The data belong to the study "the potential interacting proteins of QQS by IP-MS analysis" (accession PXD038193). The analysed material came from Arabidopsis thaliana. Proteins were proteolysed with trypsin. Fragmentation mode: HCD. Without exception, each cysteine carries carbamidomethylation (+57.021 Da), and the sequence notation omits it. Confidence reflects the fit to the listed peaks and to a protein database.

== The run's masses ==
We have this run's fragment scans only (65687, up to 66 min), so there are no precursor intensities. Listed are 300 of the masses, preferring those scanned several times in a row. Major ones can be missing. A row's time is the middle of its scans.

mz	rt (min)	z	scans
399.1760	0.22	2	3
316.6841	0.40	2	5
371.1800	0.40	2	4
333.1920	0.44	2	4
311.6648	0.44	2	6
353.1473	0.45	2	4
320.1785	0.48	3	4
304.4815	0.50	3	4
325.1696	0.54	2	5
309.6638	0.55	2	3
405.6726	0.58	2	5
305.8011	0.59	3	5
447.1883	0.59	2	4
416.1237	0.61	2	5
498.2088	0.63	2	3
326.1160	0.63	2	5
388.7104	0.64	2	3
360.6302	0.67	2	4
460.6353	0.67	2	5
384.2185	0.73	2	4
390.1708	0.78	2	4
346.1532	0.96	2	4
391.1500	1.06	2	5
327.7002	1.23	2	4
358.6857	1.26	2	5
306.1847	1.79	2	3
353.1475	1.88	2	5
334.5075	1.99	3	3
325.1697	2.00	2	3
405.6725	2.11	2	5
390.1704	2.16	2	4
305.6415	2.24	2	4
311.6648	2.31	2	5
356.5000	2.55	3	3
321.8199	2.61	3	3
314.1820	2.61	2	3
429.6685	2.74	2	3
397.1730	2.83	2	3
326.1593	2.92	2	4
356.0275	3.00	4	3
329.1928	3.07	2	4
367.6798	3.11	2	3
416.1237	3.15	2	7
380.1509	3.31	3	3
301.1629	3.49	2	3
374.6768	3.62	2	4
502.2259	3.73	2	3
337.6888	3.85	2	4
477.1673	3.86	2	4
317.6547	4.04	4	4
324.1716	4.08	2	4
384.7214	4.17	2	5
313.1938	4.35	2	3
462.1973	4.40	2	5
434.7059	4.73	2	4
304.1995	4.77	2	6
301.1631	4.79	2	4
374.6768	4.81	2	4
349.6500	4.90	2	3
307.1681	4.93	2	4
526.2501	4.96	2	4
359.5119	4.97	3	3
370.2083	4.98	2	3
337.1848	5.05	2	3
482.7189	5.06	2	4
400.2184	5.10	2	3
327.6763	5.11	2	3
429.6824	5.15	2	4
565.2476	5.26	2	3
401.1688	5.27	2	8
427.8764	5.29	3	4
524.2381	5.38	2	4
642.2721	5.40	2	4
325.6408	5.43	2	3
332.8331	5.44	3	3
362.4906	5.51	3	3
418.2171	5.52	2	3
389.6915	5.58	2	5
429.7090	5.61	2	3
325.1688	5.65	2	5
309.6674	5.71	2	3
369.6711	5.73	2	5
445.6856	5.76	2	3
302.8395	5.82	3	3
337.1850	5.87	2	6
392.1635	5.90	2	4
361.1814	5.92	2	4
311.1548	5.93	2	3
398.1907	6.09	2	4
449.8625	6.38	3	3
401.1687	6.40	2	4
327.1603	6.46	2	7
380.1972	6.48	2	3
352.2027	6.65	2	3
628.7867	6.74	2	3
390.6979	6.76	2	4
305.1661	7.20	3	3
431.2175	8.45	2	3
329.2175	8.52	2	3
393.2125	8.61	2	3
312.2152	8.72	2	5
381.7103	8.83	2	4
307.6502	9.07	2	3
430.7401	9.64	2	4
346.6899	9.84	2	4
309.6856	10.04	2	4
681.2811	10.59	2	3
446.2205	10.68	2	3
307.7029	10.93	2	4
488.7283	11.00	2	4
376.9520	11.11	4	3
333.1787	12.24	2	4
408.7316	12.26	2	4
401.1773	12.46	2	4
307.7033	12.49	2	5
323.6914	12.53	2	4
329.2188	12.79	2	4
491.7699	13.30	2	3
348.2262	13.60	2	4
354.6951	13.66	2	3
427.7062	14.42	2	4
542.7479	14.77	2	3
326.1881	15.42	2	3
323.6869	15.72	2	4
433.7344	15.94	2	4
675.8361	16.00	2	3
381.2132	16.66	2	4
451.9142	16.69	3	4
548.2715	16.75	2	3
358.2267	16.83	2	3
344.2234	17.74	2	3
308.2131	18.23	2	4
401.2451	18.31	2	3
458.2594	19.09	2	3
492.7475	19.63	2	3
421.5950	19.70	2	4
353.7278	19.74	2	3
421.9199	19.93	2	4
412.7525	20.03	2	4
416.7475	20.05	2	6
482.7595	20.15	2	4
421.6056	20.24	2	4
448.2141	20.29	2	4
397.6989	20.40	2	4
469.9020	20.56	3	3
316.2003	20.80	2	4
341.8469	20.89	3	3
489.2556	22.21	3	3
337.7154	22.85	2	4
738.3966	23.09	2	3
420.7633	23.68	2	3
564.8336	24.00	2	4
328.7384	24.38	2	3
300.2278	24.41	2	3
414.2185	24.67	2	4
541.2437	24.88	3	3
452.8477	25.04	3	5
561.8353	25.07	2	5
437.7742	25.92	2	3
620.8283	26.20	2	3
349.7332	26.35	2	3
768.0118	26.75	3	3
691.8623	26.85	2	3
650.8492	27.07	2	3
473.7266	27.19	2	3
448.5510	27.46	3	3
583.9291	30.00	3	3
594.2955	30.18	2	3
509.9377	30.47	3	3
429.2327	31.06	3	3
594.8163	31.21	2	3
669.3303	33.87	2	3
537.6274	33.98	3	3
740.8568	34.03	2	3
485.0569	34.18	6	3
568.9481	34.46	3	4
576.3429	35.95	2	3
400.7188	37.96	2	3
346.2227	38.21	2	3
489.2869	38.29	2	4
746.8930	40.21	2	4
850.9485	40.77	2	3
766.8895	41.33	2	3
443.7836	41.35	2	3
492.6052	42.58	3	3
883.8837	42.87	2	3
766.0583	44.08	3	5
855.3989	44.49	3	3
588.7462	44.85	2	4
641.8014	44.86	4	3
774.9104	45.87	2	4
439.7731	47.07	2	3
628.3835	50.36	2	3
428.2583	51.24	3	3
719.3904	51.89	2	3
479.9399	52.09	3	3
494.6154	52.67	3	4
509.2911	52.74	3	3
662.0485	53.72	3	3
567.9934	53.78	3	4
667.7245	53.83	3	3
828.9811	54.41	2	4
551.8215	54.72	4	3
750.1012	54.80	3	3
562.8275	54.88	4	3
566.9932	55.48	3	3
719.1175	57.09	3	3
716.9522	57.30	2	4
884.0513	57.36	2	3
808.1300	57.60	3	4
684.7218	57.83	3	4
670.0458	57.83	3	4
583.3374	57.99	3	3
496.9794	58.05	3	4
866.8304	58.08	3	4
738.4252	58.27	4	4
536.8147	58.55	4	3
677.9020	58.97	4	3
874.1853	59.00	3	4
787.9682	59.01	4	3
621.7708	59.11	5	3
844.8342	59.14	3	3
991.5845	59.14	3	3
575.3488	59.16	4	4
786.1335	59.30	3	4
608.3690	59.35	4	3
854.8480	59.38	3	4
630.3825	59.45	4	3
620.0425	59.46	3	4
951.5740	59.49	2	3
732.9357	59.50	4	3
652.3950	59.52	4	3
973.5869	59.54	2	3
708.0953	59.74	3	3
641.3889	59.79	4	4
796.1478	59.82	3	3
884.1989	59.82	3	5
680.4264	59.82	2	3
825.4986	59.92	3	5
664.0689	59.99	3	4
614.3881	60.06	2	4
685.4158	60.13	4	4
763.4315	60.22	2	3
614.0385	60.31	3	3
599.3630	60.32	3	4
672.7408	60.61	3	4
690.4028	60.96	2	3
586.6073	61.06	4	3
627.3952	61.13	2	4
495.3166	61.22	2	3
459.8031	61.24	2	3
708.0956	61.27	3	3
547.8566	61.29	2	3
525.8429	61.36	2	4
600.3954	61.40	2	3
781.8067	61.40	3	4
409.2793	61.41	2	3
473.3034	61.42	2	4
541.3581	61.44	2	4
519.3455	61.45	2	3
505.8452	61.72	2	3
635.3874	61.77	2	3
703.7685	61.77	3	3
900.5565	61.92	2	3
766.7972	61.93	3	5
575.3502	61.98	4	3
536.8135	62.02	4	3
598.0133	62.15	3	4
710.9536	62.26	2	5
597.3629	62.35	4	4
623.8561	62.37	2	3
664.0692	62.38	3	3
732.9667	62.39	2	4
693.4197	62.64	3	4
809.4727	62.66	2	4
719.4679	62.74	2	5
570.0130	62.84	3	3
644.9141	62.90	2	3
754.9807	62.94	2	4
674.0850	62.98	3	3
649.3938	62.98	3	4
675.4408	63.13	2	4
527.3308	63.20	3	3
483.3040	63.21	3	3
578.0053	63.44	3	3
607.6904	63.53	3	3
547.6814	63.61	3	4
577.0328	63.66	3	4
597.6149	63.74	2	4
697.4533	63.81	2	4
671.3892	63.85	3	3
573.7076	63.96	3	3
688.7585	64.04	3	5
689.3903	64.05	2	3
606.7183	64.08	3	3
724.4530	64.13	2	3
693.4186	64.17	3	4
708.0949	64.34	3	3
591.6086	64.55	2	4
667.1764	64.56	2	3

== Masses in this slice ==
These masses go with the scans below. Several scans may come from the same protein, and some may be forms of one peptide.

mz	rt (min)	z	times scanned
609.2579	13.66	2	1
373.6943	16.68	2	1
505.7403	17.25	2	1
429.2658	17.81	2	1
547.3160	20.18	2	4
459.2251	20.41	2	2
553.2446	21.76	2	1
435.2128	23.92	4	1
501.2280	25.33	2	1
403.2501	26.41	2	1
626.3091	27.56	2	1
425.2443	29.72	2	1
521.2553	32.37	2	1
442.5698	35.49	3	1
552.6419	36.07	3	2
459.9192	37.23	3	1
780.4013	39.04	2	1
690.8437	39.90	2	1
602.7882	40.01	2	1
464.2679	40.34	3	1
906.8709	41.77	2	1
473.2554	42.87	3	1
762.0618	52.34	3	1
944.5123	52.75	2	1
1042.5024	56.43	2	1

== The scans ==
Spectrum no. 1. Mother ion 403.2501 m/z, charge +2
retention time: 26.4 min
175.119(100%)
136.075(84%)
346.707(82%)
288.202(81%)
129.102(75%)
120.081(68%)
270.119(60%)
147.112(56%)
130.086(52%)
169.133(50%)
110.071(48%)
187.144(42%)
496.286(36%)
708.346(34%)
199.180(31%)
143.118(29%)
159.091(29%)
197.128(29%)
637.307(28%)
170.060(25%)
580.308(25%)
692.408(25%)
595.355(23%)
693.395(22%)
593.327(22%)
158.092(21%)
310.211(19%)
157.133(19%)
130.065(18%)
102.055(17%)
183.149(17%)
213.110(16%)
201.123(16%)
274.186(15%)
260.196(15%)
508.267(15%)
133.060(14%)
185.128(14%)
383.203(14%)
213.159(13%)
Matches:
1. IPVLIHN (0.98)
Annotation: y6^2 (346.707); y2 (270.119); immonium H (110.071); y4 (496.286); y6 (692.408); y5 (595.355); b3 (310.211); a2 (183.149); y1 (133.060); y3 (383.203)

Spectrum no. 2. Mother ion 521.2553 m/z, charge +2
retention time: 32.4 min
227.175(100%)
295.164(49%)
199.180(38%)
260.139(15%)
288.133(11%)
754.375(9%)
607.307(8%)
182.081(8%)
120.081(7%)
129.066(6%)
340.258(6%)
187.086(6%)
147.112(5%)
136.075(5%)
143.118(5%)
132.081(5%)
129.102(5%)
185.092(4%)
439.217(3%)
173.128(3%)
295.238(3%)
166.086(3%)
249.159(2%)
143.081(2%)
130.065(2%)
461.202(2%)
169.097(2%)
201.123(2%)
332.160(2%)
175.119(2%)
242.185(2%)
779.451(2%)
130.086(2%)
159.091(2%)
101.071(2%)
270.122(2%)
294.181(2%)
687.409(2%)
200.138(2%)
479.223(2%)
Matches:
1. TWFPAYEK (0.95)
Annotation: a2 (260.139); b2 (288.133); y6 (754.375); y5 (607.307); immonium F (120.081); y1 (147.112); immonium Y (136.075); y1-18 (129.102); y3 (439.217); PAYE internal (461.202); PAY internal (332.160); y1-17 (130.086); immonium W (159.091); b2-18 (270.122)

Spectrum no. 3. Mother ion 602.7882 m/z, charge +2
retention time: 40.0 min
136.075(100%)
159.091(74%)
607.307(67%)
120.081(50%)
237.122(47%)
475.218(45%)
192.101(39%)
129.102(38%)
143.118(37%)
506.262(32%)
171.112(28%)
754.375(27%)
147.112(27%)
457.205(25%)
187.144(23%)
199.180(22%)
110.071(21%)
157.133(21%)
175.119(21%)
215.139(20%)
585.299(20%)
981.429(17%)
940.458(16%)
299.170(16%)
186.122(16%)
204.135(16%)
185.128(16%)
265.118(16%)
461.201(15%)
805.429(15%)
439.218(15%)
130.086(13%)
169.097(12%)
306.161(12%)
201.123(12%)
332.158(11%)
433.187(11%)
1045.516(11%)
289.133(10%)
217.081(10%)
Relative to scan 2, this peptide measures about 163.07 Da heavier. Recurring here: that scan's y1, y3, y5 and y6.
Matches:
1. YTWFPAYEK (0.99)
Annotation: immonium Y (136.075); immonium W (159.091); y5 (607.307); immonium F (120.081); a2 (237.122); y1-18 (129.102); y6 (754.375); y1 (147.112); y7 (940.458); b2 (265.118); PAYE internal (461.201); y3 (439.218); y1-17 (130.086); PA internal (169.097); PAY internal (332.158); b3-18 (433.187)

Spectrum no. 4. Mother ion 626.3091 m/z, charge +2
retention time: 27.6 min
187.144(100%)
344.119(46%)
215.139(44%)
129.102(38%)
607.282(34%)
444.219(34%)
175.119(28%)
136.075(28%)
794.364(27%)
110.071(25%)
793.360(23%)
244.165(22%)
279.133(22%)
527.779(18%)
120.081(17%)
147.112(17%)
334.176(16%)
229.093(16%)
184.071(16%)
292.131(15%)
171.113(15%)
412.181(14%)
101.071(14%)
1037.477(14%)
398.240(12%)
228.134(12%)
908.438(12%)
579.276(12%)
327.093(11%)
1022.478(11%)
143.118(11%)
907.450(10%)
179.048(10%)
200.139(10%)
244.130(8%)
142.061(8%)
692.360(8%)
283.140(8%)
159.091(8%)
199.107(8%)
Matches:
1. TLESELGDKPY (0.99)
Annotation: a2 (187.144); b2 (215.139); immonium Y (136.075); y2 (279.133); y9 (1037.477); y8 (908.438); y5 (579.276); y6 (692.360)

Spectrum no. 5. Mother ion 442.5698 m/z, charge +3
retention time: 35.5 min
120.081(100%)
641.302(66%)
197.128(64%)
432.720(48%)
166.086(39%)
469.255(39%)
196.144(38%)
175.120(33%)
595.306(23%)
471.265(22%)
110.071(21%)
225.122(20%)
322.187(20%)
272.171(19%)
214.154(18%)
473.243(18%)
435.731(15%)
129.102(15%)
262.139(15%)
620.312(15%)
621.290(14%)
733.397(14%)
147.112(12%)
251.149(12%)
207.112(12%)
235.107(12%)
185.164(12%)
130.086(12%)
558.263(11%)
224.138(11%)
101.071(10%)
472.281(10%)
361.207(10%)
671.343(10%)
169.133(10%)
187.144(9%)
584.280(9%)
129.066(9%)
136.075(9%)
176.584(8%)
Matches:
1. ENLVHLFSNPR (0.98)
Annotation: immonium F (120.081); y1 (175.120); immonium H (110.071); y2 (272.171); y4 (473.243); y7^2 (435.731); y5 (620.312); y6 (733.397)

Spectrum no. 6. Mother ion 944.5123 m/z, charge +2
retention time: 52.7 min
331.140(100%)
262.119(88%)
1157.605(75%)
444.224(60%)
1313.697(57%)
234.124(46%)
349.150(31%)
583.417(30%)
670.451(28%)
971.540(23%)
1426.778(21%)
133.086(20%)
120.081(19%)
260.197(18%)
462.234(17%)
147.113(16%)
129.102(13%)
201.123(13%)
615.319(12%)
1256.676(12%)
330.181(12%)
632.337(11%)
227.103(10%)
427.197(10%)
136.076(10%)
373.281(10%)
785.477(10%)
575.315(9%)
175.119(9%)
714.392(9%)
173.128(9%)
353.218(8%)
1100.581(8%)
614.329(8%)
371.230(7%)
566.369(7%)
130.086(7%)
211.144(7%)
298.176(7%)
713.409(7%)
Matches:
1. NFSLLGVGEGEDSPLLLK (0.99)
Annotation: b3-18 (331.140); b2 (262.119); y11 (1157.605); b4-18 (444.224); y13 (1313.697); a2 (234.124); b3 (349.150); y5 (583.417); y6 (670.451); y9 (971.540); y14 (1426.778); immonium F (120.081); y2 (260.197); b4 (462.234); y1 (147.113); y1-18 (129.102); SL internal (201.123); b6-17 (615.319); y12 (1256.676); b6 (632.337); y3 (373.281); y7 (785.477); b5 (575.315); SL-28 internal (173.128); y10 (1100.581); b6-18 (614.329); SLLG internal (371.230); y1-17 (130.086); PL internal (211.144); SPL internal (298.176)

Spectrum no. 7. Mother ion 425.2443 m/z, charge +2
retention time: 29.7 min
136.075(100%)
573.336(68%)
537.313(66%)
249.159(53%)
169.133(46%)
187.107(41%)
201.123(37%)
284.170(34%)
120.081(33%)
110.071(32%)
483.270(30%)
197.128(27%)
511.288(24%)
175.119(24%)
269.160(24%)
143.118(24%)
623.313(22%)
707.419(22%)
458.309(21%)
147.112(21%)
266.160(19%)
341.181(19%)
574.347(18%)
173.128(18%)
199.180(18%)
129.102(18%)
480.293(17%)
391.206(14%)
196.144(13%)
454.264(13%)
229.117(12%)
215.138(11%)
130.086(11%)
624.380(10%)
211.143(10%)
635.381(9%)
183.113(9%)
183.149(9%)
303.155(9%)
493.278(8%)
Matches:
1. YIDLIGR (0.45)
2. M(ox)SRIIGR via the M+1 peak (0.20)
Annotation (first sequence): immonium Y (136.075); y5 (573.336); a2 (249.159); y1 (175.119); y4 (458.309)

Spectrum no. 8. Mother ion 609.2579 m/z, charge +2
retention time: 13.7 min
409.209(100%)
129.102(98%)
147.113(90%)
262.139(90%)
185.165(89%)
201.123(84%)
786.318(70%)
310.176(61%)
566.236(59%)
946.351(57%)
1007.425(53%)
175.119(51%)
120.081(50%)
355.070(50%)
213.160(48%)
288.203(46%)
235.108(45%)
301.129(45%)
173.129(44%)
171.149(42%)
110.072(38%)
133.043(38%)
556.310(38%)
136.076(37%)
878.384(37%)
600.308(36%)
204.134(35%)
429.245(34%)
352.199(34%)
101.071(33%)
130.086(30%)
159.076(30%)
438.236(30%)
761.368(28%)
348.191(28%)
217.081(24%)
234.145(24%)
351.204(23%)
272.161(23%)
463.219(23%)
Matches:
1. TGLCGYGSSCR (0.99)
Annotation: y7 (786.318); y5 (566.236); y8 (946.351); y1 (175.119); immonium C(cam) (133.043); immonium Y (136.076); b2 (159.076); b3 (272.161)

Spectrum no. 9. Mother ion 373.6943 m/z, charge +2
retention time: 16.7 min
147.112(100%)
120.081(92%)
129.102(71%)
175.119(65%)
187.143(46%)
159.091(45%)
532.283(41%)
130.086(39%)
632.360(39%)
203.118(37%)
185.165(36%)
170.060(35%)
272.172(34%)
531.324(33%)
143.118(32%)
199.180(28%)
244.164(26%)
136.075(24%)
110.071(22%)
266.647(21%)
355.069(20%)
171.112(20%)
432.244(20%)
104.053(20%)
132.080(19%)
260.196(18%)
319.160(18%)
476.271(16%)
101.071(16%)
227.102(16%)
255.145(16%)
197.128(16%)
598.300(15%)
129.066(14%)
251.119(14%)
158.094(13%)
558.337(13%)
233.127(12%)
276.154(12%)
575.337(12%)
Matches:
1. AGWLGDK (0.95)
Annotation: y1 (147.112); y1-18 (129.102); immonium W (159.091); y1-17 (130.086); y4 (432.244); y3 (319.160); a2 (101.071); b2 (129.066)

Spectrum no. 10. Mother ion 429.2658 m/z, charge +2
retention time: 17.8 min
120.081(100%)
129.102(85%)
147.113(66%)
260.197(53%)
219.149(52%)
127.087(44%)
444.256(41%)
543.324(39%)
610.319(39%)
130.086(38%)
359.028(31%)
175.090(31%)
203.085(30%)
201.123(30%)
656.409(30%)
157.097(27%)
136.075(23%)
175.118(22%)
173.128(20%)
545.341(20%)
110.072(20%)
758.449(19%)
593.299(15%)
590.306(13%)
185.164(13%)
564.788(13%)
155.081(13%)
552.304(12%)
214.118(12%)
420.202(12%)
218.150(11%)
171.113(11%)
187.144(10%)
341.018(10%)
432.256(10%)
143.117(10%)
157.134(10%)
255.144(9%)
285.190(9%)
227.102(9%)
Matches:
1. VGGVLAVSR (0.99)
Annotation: a2 (129.102); b2 (157.097); y1 (175.118); y5 (545.341); y8 (758.449); b3 (214.118); y4 (432.256)

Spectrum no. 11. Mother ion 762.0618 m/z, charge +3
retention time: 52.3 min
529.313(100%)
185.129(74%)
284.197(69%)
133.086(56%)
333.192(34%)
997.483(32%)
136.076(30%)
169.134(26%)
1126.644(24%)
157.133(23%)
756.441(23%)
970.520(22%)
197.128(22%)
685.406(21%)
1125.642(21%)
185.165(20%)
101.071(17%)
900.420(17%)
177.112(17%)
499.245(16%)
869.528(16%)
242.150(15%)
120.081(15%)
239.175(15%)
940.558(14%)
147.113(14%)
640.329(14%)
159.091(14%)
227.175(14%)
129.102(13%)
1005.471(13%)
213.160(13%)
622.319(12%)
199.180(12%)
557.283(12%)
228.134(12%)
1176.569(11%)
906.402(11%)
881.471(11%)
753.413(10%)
Matches:
1. PVNESIIQVQYIDEVWSHK (0.90)
Annotation: immonium Y (136.076); a2 (169.134); b2 (197.128); immonium Q (101.071); y7 (900.420); y1 (147.113); b6 (640.329); immonium W (159.091); y1-18 (129.102); b6-18 (622.319); y4 (557.283); y9 (1176.569); b8 (881.471); b7 (753.413)

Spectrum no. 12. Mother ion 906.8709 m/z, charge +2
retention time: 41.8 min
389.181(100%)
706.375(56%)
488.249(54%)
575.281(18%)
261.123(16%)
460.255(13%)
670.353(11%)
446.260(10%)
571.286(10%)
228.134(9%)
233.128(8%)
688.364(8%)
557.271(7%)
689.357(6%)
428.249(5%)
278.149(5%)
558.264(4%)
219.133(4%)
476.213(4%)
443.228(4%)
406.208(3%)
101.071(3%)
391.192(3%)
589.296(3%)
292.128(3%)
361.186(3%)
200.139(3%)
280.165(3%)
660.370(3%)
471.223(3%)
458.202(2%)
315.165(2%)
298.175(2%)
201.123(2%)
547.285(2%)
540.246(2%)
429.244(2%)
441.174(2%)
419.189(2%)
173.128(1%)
Matches:
1. GEGDWEEEWGEAYAGK (0.60)
Annotation: nothing assigned

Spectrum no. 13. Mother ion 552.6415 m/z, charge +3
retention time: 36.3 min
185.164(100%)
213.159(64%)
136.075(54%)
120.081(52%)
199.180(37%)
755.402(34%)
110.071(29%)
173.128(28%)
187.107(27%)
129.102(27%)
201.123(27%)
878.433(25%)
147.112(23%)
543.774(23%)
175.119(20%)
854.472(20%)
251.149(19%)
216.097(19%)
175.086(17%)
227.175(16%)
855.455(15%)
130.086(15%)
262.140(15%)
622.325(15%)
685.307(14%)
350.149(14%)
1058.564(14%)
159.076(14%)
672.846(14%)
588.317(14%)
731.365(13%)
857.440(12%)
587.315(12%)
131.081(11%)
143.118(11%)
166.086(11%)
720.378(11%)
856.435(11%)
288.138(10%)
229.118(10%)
Matches:
1. IVVTGGAGFVGSHLVDK (0.99)
Annotation: a2 (185.164); b2 (213.159); immonium F (120.081); y7 (755.402); immonium H (110.071); VT-28 internal (173.128); y1-18 (129.102); VT internal (201.123); y1 (147.112); y8 (854.472); HL internal (251.149); TGG internal (216.097); y1-17 (130.086); y2 (262.140); y13^2 (622.325); y10 (1058.564); TG internal (159.076); y14^2 (672.846); TG-28 internal (131.081)

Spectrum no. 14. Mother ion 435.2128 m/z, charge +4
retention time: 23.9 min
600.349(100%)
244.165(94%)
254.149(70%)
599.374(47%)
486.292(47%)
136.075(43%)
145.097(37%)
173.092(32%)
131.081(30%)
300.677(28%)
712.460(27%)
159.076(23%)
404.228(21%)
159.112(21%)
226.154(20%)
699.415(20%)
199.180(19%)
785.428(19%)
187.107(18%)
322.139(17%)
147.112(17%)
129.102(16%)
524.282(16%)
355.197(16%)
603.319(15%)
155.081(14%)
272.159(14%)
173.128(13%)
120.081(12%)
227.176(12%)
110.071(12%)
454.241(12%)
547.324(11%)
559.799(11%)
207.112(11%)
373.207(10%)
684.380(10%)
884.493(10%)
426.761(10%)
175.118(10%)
Matches:
1. TAVDSGAHWATESLHR (0.60)
Annotation: a3 (244.165); b3-18 (254.149); a2 (145.097); b2 (173.092); b2-18 (155.081); b3 (272.159); immonium H (110.071); y1 (175.118)
Probable co-eluting peptide: VSAYVTHGVFPK, 3+, precursor 435.57. Ions: y1 (147.112); b2 (187.107); y5 (547.324); y6 (684.380); y7 (785.428); y8 (884.493)

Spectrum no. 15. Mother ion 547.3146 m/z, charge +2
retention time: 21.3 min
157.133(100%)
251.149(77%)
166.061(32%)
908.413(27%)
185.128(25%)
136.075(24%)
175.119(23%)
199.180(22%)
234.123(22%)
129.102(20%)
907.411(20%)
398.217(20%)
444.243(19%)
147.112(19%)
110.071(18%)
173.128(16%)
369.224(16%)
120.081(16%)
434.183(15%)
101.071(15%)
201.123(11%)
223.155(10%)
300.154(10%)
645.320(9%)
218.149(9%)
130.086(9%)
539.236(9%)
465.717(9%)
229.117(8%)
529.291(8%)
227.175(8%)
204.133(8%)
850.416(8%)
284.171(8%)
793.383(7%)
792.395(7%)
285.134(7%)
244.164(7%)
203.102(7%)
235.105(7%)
Matches:
1. LLQMNPIHK (0.60)
Annotation: a2 (199.180); y1-18 (129.102); y1 (147.112); immonium H (110.071); immonium Q (101.071); y1-17 (130.086); b2 (227.175); y7-17 (850.416); y2 (284.171)

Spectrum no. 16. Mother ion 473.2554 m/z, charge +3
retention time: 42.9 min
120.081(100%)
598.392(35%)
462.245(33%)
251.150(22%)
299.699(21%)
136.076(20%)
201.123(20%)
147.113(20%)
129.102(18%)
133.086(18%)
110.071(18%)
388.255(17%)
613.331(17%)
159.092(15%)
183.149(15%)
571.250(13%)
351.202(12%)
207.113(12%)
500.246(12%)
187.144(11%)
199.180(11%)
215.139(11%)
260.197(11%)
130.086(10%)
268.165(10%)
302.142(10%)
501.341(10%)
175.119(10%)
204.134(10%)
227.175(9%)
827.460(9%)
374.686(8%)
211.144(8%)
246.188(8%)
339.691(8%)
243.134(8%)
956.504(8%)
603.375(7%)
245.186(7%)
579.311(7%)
Matches:
1. YCHGLLATLELK (0.90)
Annotation: immonium Y (136.076); y1 (147.113); y1-18 (129.102); immonium H (110.071); y2 (260.197); y1-17 (130.086); y5 (603.375)
Probable co-eluting peptide: LHPGGPFDPLGLAK, 3+, precursor 473.60. Ions: b2 (251.150); y4 (388.255); b5 (462.245); y5 (501.341); y6 (598.392)

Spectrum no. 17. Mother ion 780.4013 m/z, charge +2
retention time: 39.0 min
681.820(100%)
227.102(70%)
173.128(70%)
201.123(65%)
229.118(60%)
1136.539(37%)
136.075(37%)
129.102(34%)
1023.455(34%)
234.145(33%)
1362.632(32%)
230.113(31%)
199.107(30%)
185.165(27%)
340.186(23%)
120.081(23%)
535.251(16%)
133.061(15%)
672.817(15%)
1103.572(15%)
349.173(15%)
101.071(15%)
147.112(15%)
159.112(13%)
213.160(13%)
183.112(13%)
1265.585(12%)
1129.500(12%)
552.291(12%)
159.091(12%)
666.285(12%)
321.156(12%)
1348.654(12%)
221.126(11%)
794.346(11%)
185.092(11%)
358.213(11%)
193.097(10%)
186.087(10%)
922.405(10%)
Matches:
1. EVIDPSATIEFKPN (0.80)
Annotation: a2 (201.123); b2 (229.118); y2 (230.113); immonium F (120.081); y1 (133.061); y10 (1103.572); y10^2 (552.291)

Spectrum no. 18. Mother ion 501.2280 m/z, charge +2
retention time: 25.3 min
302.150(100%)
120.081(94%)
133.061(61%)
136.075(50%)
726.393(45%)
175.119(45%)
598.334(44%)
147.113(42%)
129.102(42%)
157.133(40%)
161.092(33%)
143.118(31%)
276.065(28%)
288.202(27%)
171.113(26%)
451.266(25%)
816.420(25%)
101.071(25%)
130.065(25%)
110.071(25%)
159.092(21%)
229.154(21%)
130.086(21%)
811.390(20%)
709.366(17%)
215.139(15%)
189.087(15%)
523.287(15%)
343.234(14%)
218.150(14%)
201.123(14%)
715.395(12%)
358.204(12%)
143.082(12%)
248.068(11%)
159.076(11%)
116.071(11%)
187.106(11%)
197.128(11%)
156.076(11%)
Matches:
1. DCQFYLR (0.99)
Annotation: immonium F (120.081); immonium Y (136.075); y5 (726.393); y1 (175.119); y4 (598.334); b2 (276.065); y2 (288.202); y3 (451.266); immonium Q (101.071); y5-17 (709.366); a2 (248.068)

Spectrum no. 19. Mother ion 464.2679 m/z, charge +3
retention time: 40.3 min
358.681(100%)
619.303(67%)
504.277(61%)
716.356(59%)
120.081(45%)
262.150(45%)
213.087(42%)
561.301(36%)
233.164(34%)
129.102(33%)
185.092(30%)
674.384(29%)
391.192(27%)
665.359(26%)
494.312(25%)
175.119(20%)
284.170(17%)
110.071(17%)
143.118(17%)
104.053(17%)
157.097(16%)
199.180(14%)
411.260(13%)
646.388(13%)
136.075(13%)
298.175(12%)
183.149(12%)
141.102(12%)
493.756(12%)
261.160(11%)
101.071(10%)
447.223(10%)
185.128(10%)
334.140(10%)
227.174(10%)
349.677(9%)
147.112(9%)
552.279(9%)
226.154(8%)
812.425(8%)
Matches:
1. SPLLLQMNPIHK (0.99)
Annotation: y1-18 (129.102); b2 (185.092); y4 (494.312); y2 (284.170); immonium H (110.071); immonium M (104.053); a2 (157.097); b4 (411.260); b3 (298.175); immonium Q (101.071); y1 (147.112)
Probable co-eluting peptide: KVEFGLPDLESR, 3+, precursor 463.92. Ions: y1 (175.119); y2 (262.150); y3 (391.192); b4 (504.277); b5 (561.301); y5 (619.303); b6 (674.384); y6 (716.356)

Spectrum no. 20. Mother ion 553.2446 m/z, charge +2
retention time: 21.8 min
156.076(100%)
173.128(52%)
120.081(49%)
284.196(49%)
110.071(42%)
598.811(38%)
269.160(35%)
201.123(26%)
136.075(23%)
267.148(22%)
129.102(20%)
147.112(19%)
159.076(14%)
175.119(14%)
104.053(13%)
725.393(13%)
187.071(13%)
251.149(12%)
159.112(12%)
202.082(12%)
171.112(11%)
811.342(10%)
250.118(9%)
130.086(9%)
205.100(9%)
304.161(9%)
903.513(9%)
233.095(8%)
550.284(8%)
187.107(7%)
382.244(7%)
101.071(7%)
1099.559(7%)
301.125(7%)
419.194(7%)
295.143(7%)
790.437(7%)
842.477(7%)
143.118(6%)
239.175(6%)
Matches:
1. FFMNTGTCK (0.90)
Annotation: immonium F (120.081); a2 (267.148); y1-18 (129.102); y1 (147.112); immonium M (104.053); y7 (811.342); y1-17 (130.086); b2 (295.143)

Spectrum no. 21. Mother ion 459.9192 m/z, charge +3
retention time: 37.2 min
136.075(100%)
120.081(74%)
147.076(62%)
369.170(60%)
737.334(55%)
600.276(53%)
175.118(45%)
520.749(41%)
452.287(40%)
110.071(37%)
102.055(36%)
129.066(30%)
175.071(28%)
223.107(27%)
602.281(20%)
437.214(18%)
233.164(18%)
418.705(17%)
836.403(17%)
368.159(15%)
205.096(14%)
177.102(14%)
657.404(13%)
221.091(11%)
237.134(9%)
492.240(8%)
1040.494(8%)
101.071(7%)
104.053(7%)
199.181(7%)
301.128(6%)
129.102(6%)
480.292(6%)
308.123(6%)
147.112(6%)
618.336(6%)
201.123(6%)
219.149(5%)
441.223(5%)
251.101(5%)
Matches:
1. SPILLEMNPVHK (0.55)
Annotation: immonium H (110.071); immonium E (102.055); y7-18^2 (418.705); y7-18 (836.403); immonium M (104.053); y1-18 (129.102); y4 (480.292); y1 (147.112)
Probable co-eluting peptide: SSYGFVHYFDR, 3+, precursor 459.88. Ions: b2 (175.071); y1 (175.118); y3 (437.214); y4 (600.276); y5 (737.334); y8 (1040.494)

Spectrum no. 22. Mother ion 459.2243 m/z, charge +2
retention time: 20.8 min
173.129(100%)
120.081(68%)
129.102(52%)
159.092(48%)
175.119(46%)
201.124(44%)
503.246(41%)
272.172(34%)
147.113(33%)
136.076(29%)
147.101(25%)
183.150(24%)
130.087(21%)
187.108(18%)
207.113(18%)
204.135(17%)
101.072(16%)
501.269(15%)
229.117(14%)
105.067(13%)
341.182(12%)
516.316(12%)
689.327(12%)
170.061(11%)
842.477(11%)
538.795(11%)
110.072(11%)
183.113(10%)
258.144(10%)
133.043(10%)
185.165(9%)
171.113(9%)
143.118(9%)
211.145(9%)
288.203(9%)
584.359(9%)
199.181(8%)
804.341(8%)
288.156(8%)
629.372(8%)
Matches:
1. IDWPSDGK (0.99)
Annotation: y1-18 (129.102); immonium W (159.092); a2 (201.124); y5 (503.246); y1 (147.113); y1-17 (130.087); y2-17 (187.108); y2 (204.135); b2 (229.117); y6 (689.327)

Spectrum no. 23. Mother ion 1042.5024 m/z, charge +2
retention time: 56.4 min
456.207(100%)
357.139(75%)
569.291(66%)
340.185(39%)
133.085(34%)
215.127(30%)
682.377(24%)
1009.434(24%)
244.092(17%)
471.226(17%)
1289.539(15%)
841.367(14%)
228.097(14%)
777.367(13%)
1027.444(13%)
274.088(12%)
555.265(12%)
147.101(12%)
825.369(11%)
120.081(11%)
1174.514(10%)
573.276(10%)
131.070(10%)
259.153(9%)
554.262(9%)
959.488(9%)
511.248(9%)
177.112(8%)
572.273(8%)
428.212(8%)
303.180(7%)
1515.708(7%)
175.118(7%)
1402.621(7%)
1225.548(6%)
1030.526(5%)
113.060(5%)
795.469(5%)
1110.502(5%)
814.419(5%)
Matches:
1. (ac)-ANEVILLDFWPSM(ox)FGMR (0.60)
2. (ac)-ANEVILLDFWPSMFGM(ox)R (0.40)
Annotation (first sequence): b4 (456.207); b3 (357.139); b5 (569.291); b6 (682.377); y8-18 (1009.434); NE internal (244.092); y10 (1289.539); y7 (841.367); b2 (228.097); y7-64 (777.367); y8 (1027.444); immonium F (120.081); y9 (1174.514); a4 (428.212); y12 (1515.708); y1 (175.118); y11 (1402.621); y10-64 (1225.548)

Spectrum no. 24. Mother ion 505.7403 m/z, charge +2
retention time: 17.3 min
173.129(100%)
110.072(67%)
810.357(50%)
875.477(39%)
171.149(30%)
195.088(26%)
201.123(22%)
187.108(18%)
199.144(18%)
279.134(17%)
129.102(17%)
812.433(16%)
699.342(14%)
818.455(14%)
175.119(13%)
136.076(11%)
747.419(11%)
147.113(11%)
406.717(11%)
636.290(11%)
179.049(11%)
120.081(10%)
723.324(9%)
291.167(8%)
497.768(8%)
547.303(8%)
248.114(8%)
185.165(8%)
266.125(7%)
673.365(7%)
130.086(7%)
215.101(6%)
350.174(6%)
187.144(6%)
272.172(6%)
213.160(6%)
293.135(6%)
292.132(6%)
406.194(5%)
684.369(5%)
Matches:
1. SISSGFCPR (0.99)
Annotation: a2 (173.129); y7 (810.357); b2 (201.123); y1 (175.119); y5 (636.290); immonium F (120.081); y6 (723.324); y2 (272.172)

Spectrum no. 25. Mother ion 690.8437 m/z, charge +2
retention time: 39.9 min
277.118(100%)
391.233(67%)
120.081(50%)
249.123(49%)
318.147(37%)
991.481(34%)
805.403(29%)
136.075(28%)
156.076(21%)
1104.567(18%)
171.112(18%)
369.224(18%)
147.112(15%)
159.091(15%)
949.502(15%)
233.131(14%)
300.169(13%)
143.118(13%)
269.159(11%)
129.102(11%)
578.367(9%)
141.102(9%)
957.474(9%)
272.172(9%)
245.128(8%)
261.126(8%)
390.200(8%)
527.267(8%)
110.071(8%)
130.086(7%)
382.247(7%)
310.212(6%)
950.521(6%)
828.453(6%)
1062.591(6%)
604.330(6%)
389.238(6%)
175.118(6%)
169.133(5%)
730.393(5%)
Matches:
1. FEIWNSSQLEK (0.99)
Annotation: b2 (277.118); immonium F (120.081); a2 (249.123); y8 (991.481); y7 (805.403); y9 (1104.567); y1 (147.112); immonium W (159.091); IW internal (300.169); y1-18 (129.102); b3 (390.200); y1-17 (130.086); y5 (604.330); y3 (389.238)

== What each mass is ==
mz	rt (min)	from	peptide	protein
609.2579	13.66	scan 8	TGLCGYGSSCR	At1g04990
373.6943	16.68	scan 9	AGWLGDK	AARE
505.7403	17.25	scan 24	SISSGFCPR	AARE
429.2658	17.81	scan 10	VGGVLAVSR	WIN2 (or a close relative)
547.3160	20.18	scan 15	LLQMNPIHK (uncertain)	GSTU19 (or a close relative), if the peptide is right
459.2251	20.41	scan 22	IDWPSDGK	AARE
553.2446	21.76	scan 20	FFMNTGTCK	At1g04990 (or a close relative)
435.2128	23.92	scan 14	TAVDSGAHWATESLHR (uncertain)	AARE, if the peptide is right
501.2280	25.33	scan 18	DCQFYLR	At1g04990
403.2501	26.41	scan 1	IPVLIHN	GSTU19 (or a close relative)
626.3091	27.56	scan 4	TLESELGDKPY	GSTU19
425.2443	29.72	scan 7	YIDLIGR (only a guess)	hypothetical protein (A0A7G2F559), if the peptide is right
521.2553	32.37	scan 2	TWFPAYEK	GSTU19
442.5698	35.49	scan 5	ENLVHLFSNPR	UXS1
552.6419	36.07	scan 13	IVVTGGAGFVGSHLVDK	UXS1
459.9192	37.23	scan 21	SPILLEMNPVHK (uncertain)	a variant or close relative of GSTU19, if the peptide is right
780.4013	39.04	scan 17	EVIDPSATIEFKPN (uncertain)	UXS1, if the peptide is right
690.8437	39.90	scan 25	FEIWNSSQLEK	AARE
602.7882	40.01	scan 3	YTWFPAYEK	GSTU19
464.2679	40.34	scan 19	SPLLLQMNPIHK	GSTU19 (or a close relative)
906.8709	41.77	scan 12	GEGDWEEEWGEAYAGK (uncertain)	AARE, if the peptide is right
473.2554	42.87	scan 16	YCHGLLATLELK	hypothetical protein (A0A7G2F559)
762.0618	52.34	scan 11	PVNESIIQVQYIDEVWSHK	GSTU19
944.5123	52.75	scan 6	NFSLLGVGEGEDSPLLLK	hypothetical protein (A0A7G2F559)
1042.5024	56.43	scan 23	(ac)-ANEVILLDFWPSM(ox)FGMR (site uncertain)	GSTU19

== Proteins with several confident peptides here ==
- Scans 1, 2, 3, 4, 11, 19 and 23: 7 peptides of Glutathione S-transferase U19 (GSTU19, Q9ZRW8). These scans cover residues 2-18, 41-52, 54-60, 63-81, 134-144 and 161-169 of its 219 residues. 2 of the peptides could also come from a close relative. Scans 15 and 21 may belong here too.
- Scans 5 and 13: 2 peptides of UDP-glucuronic acid decarboxylase 1 (UXS1, Q8VZC0). These scans cover residues 122-138 and 158-168 of its 435 residues. Scan 17 may belong here too.
- Scans 6 and 16: 2 peptides of hypothetical protein (AT9943_LOCUS16536, A0A7G2F559). These scans cover residues 196-213 and 228-239 of its 869 residues. Scan 7 may belong here too.
- Scans 8, 18 and 20: 3 peptides of Zinc finger CCCH domain-containing protein 3 (At1g04990, Q94AD9). These scans cover residues 52-69 and 269-277 of its 404 residues. 1 of the peptides could also come from a close relative.
- Scans 9, 22, 24 and 25: 4 peptides of Acylamino-acid-releasing enzyme (AARE, Q84LM4). These scans cover residues 125-135, 261-267, 308-316 and 347-354 of its 764 residues. Scans 12 and 14 may belong here too.